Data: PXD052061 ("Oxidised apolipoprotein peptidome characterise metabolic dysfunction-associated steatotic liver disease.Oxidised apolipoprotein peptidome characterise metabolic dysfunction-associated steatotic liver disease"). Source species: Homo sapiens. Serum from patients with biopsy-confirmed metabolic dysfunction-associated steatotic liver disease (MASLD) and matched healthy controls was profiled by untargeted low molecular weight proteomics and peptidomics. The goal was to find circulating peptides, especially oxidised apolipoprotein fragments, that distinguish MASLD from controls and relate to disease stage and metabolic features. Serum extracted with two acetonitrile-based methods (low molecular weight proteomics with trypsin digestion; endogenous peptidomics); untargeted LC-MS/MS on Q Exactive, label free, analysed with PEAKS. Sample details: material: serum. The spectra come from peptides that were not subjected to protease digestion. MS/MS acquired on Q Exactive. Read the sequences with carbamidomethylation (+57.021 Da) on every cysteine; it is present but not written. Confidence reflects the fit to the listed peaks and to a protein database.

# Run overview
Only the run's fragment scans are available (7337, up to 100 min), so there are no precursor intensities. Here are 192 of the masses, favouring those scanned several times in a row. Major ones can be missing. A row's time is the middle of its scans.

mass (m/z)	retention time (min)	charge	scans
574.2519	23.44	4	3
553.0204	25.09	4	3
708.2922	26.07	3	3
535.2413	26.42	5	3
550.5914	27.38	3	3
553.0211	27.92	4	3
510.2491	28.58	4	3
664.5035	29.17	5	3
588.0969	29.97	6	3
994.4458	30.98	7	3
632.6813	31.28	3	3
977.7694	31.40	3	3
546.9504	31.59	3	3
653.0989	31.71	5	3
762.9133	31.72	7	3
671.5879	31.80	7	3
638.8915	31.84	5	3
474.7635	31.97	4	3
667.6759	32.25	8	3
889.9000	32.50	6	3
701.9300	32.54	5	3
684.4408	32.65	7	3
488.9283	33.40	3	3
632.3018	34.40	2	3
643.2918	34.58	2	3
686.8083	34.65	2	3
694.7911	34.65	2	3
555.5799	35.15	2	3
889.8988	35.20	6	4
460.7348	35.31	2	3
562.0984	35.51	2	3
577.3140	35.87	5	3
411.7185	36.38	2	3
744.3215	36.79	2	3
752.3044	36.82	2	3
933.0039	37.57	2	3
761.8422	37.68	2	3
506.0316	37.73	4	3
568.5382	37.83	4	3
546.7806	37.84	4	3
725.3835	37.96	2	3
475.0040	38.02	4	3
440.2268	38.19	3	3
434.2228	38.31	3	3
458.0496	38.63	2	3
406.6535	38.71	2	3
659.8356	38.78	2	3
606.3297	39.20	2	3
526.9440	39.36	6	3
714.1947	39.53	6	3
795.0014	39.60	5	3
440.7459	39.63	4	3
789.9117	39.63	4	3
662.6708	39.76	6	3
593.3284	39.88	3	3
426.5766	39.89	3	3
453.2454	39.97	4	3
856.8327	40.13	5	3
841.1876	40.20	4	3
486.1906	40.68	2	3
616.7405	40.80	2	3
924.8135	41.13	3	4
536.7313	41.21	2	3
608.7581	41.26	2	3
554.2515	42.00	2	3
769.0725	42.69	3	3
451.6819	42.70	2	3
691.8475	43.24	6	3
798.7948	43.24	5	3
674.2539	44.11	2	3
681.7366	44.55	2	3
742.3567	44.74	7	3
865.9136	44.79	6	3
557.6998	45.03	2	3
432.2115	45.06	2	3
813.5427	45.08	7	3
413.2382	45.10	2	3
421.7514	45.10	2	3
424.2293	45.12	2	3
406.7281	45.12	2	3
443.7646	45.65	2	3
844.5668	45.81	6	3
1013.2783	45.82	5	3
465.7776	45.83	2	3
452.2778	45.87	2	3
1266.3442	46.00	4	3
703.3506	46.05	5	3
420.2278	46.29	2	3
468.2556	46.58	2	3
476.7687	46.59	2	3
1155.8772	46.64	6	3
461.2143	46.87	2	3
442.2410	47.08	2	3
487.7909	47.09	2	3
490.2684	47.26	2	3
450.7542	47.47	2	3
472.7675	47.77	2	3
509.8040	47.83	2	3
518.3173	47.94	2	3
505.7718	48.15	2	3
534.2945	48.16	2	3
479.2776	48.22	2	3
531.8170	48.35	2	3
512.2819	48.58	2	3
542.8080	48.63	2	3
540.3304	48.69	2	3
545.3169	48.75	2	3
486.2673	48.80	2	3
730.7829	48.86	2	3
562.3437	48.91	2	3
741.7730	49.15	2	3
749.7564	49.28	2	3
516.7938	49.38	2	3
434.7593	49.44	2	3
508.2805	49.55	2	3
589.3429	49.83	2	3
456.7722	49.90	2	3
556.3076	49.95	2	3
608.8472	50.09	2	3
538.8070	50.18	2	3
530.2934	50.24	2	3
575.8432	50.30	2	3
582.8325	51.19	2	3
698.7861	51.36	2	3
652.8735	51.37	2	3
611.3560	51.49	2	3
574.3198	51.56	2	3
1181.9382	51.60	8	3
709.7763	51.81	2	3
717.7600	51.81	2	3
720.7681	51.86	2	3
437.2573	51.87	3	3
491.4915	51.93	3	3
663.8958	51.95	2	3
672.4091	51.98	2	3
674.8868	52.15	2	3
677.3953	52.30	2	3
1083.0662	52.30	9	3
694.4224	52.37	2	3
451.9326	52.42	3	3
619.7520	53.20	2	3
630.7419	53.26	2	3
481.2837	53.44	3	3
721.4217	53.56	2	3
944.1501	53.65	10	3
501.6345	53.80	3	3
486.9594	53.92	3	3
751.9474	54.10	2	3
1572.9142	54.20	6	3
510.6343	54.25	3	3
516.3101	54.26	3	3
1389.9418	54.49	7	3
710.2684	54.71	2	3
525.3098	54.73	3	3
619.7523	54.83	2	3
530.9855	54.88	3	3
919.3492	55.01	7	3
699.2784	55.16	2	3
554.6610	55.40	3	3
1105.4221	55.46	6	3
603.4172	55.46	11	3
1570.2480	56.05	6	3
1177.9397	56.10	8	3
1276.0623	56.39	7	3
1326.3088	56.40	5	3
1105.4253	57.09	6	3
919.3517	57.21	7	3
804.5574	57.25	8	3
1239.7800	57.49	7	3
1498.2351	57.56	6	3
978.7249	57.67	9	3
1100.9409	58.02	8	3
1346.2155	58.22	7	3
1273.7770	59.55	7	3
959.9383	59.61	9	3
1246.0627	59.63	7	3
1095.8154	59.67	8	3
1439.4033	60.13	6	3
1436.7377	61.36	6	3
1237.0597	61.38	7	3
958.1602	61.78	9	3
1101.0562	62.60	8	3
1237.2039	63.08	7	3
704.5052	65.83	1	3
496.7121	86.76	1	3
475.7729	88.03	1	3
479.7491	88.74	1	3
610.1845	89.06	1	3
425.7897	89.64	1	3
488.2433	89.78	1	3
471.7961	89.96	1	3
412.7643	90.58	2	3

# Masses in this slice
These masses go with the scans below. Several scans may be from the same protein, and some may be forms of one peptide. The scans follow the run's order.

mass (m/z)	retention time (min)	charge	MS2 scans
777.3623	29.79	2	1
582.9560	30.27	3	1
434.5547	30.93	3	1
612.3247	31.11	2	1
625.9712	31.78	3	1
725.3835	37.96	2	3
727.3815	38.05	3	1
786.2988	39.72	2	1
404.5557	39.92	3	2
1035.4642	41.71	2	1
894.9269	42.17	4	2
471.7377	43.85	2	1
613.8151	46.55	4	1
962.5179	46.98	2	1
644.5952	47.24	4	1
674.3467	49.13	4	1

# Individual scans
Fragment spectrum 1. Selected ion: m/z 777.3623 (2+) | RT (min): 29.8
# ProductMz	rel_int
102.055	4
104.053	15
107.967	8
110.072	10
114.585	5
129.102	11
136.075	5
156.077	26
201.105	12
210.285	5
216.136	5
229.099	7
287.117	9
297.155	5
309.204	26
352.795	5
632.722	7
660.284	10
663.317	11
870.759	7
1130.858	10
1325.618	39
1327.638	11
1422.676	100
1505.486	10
Sequence: MPPAQQQITSGQMH (90%)
Annotation:
104.053 imm M
110.072 imm H
156.077 y1
201.105 a2
229.099 b2
287.117 y2
297.155 int. PAQ
660.284 y6
663.317 y12++
1325.618 y12
1422.676 y13

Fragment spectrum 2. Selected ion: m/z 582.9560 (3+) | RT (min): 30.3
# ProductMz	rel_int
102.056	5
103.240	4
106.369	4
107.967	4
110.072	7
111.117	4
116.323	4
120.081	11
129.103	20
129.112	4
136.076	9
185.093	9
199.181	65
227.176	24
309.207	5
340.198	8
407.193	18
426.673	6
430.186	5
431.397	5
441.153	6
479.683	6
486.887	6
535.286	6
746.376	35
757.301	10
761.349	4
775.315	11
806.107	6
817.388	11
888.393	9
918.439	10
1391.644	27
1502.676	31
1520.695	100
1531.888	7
Sequence: ILESEEKGDPNKPSGF (90%)
Annotation:
102.056 imm E
120.081 imm F
185.093 int. PS
199.181 a2
227.176 b2
340.198 int. PNK
407.193 y4
535.286 y5
746.376 y7
817.388 y15++
918.439 y9
1391.644 y13
1502.676 y14-H2O
1520.695 y14

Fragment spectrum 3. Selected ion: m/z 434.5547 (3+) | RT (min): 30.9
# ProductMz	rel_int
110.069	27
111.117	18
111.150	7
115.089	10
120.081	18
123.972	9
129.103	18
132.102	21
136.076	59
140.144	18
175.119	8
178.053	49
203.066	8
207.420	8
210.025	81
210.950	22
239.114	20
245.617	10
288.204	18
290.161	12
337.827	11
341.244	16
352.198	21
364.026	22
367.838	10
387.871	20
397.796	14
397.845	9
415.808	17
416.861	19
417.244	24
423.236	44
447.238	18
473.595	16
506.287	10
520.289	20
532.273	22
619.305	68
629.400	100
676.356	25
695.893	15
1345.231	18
Sequence: THLAPYSDELR (99%)
Annotation:
110.069 imm H
136.076 imm Y
175.119 y1
239.114 b2
288.204 y2
352.198 b3
417.244 y3
423.236 b4
520.289 b5
532.273 y4
619.305 y5

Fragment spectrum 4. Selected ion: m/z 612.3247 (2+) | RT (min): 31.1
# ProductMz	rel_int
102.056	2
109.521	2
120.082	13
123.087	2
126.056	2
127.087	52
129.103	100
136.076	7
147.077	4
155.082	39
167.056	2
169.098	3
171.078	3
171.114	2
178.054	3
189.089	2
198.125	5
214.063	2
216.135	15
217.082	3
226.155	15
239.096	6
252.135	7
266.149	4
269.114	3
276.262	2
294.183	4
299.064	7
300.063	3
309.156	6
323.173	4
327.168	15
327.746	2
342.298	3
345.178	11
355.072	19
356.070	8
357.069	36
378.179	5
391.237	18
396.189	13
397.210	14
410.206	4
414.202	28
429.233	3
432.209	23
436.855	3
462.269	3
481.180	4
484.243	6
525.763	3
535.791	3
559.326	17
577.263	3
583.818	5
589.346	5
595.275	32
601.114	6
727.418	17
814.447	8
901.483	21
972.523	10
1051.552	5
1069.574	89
Sequence: GPPASSPAPAPKF (99%)
Annotation:
120.082 imm F
127.087 a2
155.082 b2
169.098 int. PA
226.155 int. PK
252.135 b3
266.149 int. PPA
294.183 y2
323.173 b4
391.237 y3
410.206 b5
462.269 y4
559.326 y5
583.818 y12++
727.418 y7
814.447 y8
901.483 y9
972.523 y10
1069.574 y11

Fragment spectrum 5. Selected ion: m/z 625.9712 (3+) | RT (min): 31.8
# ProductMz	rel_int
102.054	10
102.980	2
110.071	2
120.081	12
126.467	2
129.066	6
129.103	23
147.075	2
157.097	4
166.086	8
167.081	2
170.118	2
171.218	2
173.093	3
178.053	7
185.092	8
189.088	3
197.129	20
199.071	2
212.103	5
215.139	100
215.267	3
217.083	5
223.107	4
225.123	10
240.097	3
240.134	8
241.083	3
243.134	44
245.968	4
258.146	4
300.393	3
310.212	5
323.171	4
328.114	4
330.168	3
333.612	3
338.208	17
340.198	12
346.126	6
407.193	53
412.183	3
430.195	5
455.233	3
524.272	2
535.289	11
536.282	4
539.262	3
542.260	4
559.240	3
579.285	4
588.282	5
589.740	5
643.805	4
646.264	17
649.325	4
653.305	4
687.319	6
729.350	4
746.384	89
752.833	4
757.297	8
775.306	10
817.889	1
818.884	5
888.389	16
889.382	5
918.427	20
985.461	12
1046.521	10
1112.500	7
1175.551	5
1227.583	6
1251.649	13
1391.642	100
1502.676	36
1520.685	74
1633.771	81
Relative to scan 2, this peptide measures about 129.05 Da heavier. Shared peaks include that scan's y4, y5, y7, y9, y13 and y14.
Sequence: EILESEEKGDPNKPSGF (99%)
Annotation:
102.054 a1
120.081 imm F
157.097 int. PS-CO
166.086 y1
167.081 int. PS-H2O
185.092 int. PS
189.088 int. ES-CO
199.071 int. ES-H2O
212.103 int. PN
215.139 a2
217.083 int. ES
223.107 y2
225.123 b2-H2O
240.134 int. EK-H2O
243.134 b2
258.146 int. EK
328.114 int. ESE-H2O
330.168 int. LES
338.208 b3-H2O
340.198 int. PNK
346.126 int. ESE
407.193 y4
430.195 int. EKGD
535.289 y5
579.285 y11-H2O++
588.282 y11++
643.805 y12-H2O++
649.325 y6
687.319 y13-H2O++
729.350 y7-NH3
746.384 y7
818.884 b15-NH3++
918.427 y9
1046.521 y10
1112.500 b10-H2O
1175.551 y11
1227.583 b11
1391.642 y13
1502.676 y14-H2O
1520.685 y14
1633.771 y15

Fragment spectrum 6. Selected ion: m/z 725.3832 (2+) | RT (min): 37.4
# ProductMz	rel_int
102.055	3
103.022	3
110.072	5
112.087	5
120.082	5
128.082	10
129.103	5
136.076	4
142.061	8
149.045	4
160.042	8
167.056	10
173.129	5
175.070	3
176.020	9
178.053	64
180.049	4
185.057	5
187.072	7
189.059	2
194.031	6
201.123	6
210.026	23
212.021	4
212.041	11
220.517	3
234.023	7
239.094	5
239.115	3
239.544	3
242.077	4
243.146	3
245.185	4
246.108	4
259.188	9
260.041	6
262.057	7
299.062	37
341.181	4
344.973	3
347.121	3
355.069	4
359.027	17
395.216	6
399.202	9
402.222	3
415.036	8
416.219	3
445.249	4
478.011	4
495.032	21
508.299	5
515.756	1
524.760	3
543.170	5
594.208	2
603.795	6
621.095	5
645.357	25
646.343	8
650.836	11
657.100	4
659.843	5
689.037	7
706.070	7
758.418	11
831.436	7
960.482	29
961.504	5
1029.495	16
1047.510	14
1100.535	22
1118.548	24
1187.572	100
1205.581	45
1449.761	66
Sequence: THRIHWESASLL (99%)
Annotation:
102.055 imm E
110.072 imm H
112.087 imm R-NH3
239.115 b2
245.185 y2
246.108 int. SAS
395.216 b3
416.219 b6++
508.299 b4
645.357 b5
650.836 b11-H2O++
659.843 b11++
831.436 b6
960.482 b7
1029.495 b8-H2O
1047.510 b8
1100.535 b9-H2O
1118.548 b9
1187.572 b10-H2O
1205.581 b10
1449.761 precursor

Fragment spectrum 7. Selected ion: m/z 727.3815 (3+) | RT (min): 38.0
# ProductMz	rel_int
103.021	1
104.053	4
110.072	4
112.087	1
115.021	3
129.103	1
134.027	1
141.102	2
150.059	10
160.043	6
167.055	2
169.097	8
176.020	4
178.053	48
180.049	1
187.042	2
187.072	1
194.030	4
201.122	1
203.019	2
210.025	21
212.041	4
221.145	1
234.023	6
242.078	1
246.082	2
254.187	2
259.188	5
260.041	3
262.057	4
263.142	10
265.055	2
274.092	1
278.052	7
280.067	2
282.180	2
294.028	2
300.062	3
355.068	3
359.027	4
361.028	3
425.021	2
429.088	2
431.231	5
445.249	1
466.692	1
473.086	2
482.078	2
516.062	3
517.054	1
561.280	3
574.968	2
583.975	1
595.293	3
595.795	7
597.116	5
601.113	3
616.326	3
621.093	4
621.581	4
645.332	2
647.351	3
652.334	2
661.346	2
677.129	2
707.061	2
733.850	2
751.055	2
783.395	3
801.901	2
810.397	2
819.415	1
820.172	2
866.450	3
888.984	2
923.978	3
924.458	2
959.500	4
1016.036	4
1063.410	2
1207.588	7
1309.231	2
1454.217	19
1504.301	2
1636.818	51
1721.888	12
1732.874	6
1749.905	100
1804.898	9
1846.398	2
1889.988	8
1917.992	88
Sequence: (-17.03)-QQYNRVGKVEHGSVALPAIM (90%)
Annotation:
104.053 imm M
110.072 imm H
112.087 imm R-NH3
141.102 int. PA-CO
150.059 y1
169.097 int. PA
263.142 y2
282.180 int. ALP
431.231 y4
783.395 b14++
810.397 b15-NH3++
866.450 b16-H2O++
923.978 b17++
959.500 b18++
1016.036 b19++
1636.818 b15
1732.874 b16-NH3
1749.905 b16
1889.988 a18
1917.992 b18

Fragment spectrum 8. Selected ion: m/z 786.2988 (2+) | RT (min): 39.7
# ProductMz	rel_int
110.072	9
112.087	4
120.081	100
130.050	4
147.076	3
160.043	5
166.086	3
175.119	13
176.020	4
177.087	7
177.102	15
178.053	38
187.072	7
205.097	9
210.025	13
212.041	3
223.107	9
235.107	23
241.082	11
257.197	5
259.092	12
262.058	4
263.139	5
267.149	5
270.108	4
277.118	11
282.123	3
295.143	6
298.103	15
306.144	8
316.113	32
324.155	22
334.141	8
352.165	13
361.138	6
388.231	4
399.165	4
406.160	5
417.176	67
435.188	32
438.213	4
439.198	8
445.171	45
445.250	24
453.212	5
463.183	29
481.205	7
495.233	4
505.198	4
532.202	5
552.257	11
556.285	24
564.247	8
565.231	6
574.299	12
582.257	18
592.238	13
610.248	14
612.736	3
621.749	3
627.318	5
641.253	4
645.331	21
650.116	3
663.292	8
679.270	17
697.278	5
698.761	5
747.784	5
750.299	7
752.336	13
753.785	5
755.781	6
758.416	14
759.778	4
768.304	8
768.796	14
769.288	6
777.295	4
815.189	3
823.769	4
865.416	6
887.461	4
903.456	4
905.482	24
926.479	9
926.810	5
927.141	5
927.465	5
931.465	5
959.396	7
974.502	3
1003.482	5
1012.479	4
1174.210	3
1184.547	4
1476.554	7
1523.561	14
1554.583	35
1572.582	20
Sequence: none found

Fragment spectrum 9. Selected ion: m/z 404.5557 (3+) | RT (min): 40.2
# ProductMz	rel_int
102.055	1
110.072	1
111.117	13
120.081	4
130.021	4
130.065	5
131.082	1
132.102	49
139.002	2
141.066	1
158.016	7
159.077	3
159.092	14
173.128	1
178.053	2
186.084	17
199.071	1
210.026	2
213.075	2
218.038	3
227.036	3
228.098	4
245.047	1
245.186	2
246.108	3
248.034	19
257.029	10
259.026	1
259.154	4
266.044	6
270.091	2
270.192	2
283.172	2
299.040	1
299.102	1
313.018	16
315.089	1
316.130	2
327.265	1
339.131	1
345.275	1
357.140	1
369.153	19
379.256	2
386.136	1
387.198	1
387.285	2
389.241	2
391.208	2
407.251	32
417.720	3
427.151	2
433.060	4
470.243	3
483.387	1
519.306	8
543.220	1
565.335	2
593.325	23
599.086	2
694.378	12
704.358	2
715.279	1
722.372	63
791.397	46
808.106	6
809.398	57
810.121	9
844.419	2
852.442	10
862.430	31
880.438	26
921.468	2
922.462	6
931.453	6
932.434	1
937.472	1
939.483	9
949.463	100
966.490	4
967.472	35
Compared with scan 6, this peptide measures about 238.11 Da lighter. Shared peaks include scan 6's y2. Shifted by that mass: scan 6's b4 to 270.192 (b2 here), b5 to 407.251 (b3 here), b6 to 593.325 (b4 here), b7 to 722.372 (b5 here), b8 to 809.398 (b6 here).
Sequence: RIHWESASLL (98%)
Annotation:
102.055 imm E
110.072 imm H
131.082 int. SA-CO
132.102 y1
141.066 int. SA-H2O
159.077 int. SA
159.092 imm W
228.098 int. SAS-H2O
245.186 y2
246.108 int. SAS
270.192 b2
316.130 int. WE
379.256 a3
389.241 b3-H2O
407.251 b3
565.335 a4
593.325 b4
694.378 a5
704.358 b5-H2O
722.372 b5
791.397 b6-H2O
809.398 b6
852.442 a7
862.430 b7-H2O
880.438 b7
939.483 a8
949.463 b8-H2O
967.472 b8

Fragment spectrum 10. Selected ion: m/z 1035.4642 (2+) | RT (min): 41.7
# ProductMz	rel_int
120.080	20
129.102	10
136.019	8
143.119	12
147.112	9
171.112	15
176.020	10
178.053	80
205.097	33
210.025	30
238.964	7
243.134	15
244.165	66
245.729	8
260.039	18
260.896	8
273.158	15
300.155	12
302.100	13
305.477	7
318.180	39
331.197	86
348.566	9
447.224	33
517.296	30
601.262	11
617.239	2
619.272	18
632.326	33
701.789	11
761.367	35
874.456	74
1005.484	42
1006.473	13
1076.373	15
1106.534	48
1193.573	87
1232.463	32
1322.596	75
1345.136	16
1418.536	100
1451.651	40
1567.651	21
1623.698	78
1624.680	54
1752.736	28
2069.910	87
Sequence: FGLEGDEESTMLEDSVSPK (99%)
Annotation:
120.080 imm F
129.102 y1-H2O
143.119 int. GL-CO
147.112 y1
171.112 int. GL
205.097 b2
243.134 int. LE
244.165 y2
300.155 int. GLE
302.100 int. EGD
318.180 b3
331.197 y3
447.224 b4
517.296 y5
601.262 b6-H2O
619.272 b6
632.326 y6
761.367 y7
874.456 y8
1005.484 y9
1106.534 y10
1193.573 y11
1322.596 y12
1451.651 y13
1623.698 y15
1752.736 y16
2069.910 precursor

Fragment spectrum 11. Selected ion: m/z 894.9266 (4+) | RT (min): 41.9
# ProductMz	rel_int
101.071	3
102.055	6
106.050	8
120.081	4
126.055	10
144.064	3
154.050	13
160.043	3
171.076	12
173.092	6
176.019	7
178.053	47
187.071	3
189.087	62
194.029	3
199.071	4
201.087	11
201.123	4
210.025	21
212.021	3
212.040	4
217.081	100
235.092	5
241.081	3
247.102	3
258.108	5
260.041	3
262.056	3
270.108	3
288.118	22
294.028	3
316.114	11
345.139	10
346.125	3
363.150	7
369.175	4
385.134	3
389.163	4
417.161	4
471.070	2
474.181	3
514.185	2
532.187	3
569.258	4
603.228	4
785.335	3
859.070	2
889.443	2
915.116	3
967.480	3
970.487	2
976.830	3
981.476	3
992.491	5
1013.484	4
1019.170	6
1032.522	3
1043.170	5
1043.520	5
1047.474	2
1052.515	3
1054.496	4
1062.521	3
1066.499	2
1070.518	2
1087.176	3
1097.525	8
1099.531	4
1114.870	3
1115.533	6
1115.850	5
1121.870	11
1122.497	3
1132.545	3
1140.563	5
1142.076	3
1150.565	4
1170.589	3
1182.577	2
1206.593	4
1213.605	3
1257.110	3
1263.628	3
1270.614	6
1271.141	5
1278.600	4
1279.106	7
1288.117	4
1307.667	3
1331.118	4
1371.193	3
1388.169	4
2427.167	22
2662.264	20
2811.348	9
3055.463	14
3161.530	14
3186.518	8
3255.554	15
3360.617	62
Sequence: no peptide assigned

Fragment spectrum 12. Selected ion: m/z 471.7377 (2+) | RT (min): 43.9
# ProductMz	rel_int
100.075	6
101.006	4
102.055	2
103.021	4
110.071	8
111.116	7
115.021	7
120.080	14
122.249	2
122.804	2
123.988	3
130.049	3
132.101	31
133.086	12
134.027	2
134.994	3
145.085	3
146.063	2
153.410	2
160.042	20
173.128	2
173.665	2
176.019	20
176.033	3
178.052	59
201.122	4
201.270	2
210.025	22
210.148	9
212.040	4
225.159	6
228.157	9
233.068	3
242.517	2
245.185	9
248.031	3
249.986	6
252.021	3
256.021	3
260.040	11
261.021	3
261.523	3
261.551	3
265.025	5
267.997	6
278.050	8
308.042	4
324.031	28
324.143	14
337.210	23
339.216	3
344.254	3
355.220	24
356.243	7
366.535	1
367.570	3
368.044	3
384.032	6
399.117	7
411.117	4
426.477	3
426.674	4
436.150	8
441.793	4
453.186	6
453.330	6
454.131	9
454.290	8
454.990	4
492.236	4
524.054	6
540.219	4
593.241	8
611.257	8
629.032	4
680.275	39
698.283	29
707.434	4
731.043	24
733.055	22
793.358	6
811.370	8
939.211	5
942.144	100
Against scan 9, the neutral mass is about 269.18 Da lighter. The peaks in common include scan 9's y1 and y2. Shifted by that mass: that scan's b4 to 324.143 (b2 here), b5 to 453.186 (b3 here), b6 to 540.219 (b4 here), b7 to 611.257 (b5 here), b8 to 698.283 (b6 here).
Sequence: HWESASLL (90%)
Annotation:
102.055 imm E
110.071 imm H
132.101 y1
245.185 y2
324.143 b2
453.186 b3
540.219 b4
593.241 b5-H2O
611.257 b5
680.275 b6-H2O
698.283 b6
793.358 b7-H2O
811.370 b7

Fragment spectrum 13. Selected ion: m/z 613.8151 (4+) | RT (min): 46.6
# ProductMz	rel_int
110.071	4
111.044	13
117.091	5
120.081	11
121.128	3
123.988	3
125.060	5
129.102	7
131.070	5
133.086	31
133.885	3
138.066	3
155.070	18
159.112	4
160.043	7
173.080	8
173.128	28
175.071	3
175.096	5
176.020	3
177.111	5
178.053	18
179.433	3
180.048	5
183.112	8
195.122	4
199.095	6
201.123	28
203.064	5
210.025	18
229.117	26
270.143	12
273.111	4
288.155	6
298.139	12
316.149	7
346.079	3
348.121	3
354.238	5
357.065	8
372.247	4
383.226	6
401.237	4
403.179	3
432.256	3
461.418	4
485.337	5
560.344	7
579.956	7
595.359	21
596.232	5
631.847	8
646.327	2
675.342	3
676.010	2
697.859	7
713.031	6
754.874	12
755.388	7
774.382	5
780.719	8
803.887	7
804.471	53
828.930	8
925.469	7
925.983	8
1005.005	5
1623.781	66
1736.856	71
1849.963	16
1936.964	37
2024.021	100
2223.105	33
Sequence: IDSLSSLLDDMTKNDPFKARVS (99%)
Annotation:
120.081 imm F
175.071 int. SS
201.123 a2
203.064 int. DS
229.117 b2
288.155 a3
298.139 b3-H2O
316.149 b3
348.121 int. DMT
401.237 int. LSSL
403.179 int. DSLS
432.256 y4
560.344 y5
631.847 y11++
646.327 y17+++
675.342 y18+++
713.031 y19+++
754.874 y13++
803.887 y14-NH3++
804.471 y7
925.469 y16++
1623.781 y14
1736.856 y15
1849.963 y16
1936.964 y17
2024.021 y18

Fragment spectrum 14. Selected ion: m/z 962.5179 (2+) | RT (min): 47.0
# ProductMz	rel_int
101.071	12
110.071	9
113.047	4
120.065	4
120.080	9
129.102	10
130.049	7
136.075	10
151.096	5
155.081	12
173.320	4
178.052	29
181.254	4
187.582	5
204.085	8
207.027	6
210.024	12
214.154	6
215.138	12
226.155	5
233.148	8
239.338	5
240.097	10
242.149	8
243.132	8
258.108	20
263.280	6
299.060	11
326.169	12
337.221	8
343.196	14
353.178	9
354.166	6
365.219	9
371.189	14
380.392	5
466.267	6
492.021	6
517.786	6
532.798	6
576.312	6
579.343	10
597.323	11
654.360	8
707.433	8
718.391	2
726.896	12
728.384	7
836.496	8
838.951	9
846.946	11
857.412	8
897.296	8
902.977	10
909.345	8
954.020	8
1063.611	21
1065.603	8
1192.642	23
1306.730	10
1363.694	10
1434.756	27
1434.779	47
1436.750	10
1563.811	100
Sequence: PGPLTLKEVEELEQLTQ (99%)
Annotation:
101.071 imm Q
130.049 y1-NH3
155.081 b2
337.221 a4
343.196 y3-H2O
353.178 int. LEQ-H2O
365.219 b4
371.189 int. LEQ
466.267 b5
532.798 b10++
579.343 b6
597.323 b11++
707.433 b7
718.391 b13++
836.496 b8
838.951 b15++
954.020 precursor-NH3++
1306.730 b12
1563.811 b14

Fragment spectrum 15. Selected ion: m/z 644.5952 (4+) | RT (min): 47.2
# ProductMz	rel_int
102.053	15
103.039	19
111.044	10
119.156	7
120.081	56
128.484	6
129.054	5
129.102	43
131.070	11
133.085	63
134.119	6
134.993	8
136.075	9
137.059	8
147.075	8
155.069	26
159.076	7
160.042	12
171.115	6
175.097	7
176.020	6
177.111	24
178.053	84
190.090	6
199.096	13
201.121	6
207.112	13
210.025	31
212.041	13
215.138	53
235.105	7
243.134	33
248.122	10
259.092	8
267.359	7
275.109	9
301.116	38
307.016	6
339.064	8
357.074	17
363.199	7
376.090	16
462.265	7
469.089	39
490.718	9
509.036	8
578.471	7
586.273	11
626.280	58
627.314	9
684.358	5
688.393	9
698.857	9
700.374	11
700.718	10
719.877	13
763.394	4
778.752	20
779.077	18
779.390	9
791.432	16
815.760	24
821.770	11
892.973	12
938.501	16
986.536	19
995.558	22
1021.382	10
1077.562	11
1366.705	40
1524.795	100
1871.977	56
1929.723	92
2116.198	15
Sequence: LESFKVSFLSALEEYTKKLNTQ (99%)
Annotation:
120.081 imm F
136.075 imm Y
147.075 y1
215.138 a2
243.134 b2
248.122 y2
627.314 y10++
700.374 y18+++
791.432 b7
892.973 y15++
938.501 b8
995.558 y8
1366.705 y11
1524.795 y13
1871.977 y16

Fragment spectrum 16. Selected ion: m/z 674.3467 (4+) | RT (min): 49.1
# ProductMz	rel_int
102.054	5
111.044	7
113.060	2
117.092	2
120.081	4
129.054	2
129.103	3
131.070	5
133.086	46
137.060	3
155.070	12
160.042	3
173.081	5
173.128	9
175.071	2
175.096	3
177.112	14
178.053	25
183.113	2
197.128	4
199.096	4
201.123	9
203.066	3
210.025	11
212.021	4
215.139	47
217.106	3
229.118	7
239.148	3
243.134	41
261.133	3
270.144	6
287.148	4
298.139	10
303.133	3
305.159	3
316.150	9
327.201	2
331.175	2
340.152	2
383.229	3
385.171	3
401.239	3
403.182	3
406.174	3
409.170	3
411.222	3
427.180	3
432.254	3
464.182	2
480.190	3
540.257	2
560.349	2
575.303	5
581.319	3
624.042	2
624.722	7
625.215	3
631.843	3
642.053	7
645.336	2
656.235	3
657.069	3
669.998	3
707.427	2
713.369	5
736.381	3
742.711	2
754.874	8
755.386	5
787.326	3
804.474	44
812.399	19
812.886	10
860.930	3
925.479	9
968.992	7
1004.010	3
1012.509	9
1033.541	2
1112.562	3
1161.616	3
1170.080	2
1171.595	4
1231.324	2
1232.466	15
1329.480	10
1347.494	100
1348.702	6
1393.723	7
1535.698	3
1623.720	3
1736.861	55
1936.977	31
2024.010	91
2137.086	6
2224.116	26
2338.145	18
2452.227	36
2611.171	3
Relative to scan 13, the neutral mass is about 242.13 Da heavier. Shared peaks include scan 13's y5, y7, y11++, y13++, y15, y16++, y17 and y18.
Sequence: LEIDSLSSLLDDMTKNDPFKARVS (99%)
Annotation:
102.054 imm E
120.081 imm F
173.128 int. SL-CO
175.071 int. SS
183.113 int. SL-H2O
201.123 int. SL
203.066 int. DS
215.139 a2
229.118 int. ID
243.134 b2
298.139 int. IDS-H2O
316.150 int. IDS
401.239 int. LSSL
403.182 int. DSLS
432.254 y4
540.257 b5-H2O
560.349 y5
581.319 y10++
631.843 y11++
707.427 y6
754.874 y13++
804.474 y7
812.399 y14++
925.479 y16++
968.992 y17++
1004.010 y18-NH3++
1012.509 y18++
1033.541 y9
1112.562 y20++
1161.616 y10
1170.080 y21++
1393.723 y12
1736.861 y15
1936.977 y17
2024.010 y18
2137.086 y19
2224.116 y20
2452.227 y22

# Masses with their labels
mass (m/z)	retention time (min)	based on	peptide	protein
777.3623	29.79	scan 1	MPPAQQQITSGQMH	TLN1
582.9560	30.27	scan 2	ILESEEKGDPNKPSGF	PDLIM1
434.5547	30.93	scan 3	THLAPYSDELR	APOA1
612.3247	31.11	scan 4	GPPASSPAPAPKF	ZYX
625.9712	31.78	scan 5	EILESEEKGDPNKPSGF	PDLIM1
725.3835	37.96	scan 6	THRIHWESASLL	C3
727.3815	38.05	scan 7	(-17.03)-QQYNRVGKVEHGSVALPAIM	TLN1
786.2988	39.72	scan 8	unknown	-
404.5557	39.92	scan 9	RIHWESASLL	C3
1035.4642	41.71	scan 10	FGLEGDEESTMLEDSVSPK	TLN1
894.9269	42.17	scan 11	unknown	-
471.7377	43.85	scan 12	HWESASLL	C3
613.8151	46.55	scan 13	IDSLSSLLDDMTKNDPFKARVS	ZYX
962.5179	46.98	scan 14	PGPLTLKEVEELEQLTQ	ZYX
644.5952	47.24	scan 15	LESFKVSFLSALEEYTKKLNTQ	APOA1
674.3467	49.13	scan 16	LEIDSLSSLLDDMTKNDPFKARVS	ZYX

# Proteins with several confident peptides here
- Scans 1, 7 and 10: 3 peptides of Talin-1 (TLN1, Q9Y490). These scans cover residues 409-427, 434-453 and 468-481 of its 2541 residues.
- Scans 2 and 5: 2 peptides of PDZ and LIM domain protein 1 (PDLIM1, O00151). These scans cover residues 221-237 of its 329 residues.
- Scans 3 and 15: 2 peptides of Apolipoprotein A-I (APOA1, P02647). These scans cover residues 185-195 and 246-267 of its 267 residues.
- Scans 4, 13, 14 and 16: 4 peptides of Zyxin (ZYX, Q15942). These scans cover residues 146-169, 254-266 and 348-364 of its 572 residues.
- Scans 6, 9 and 12: 3 peptides of Complement C3 (C3, P01024). These scans cover residues 1308-1319 of its 1663 residues.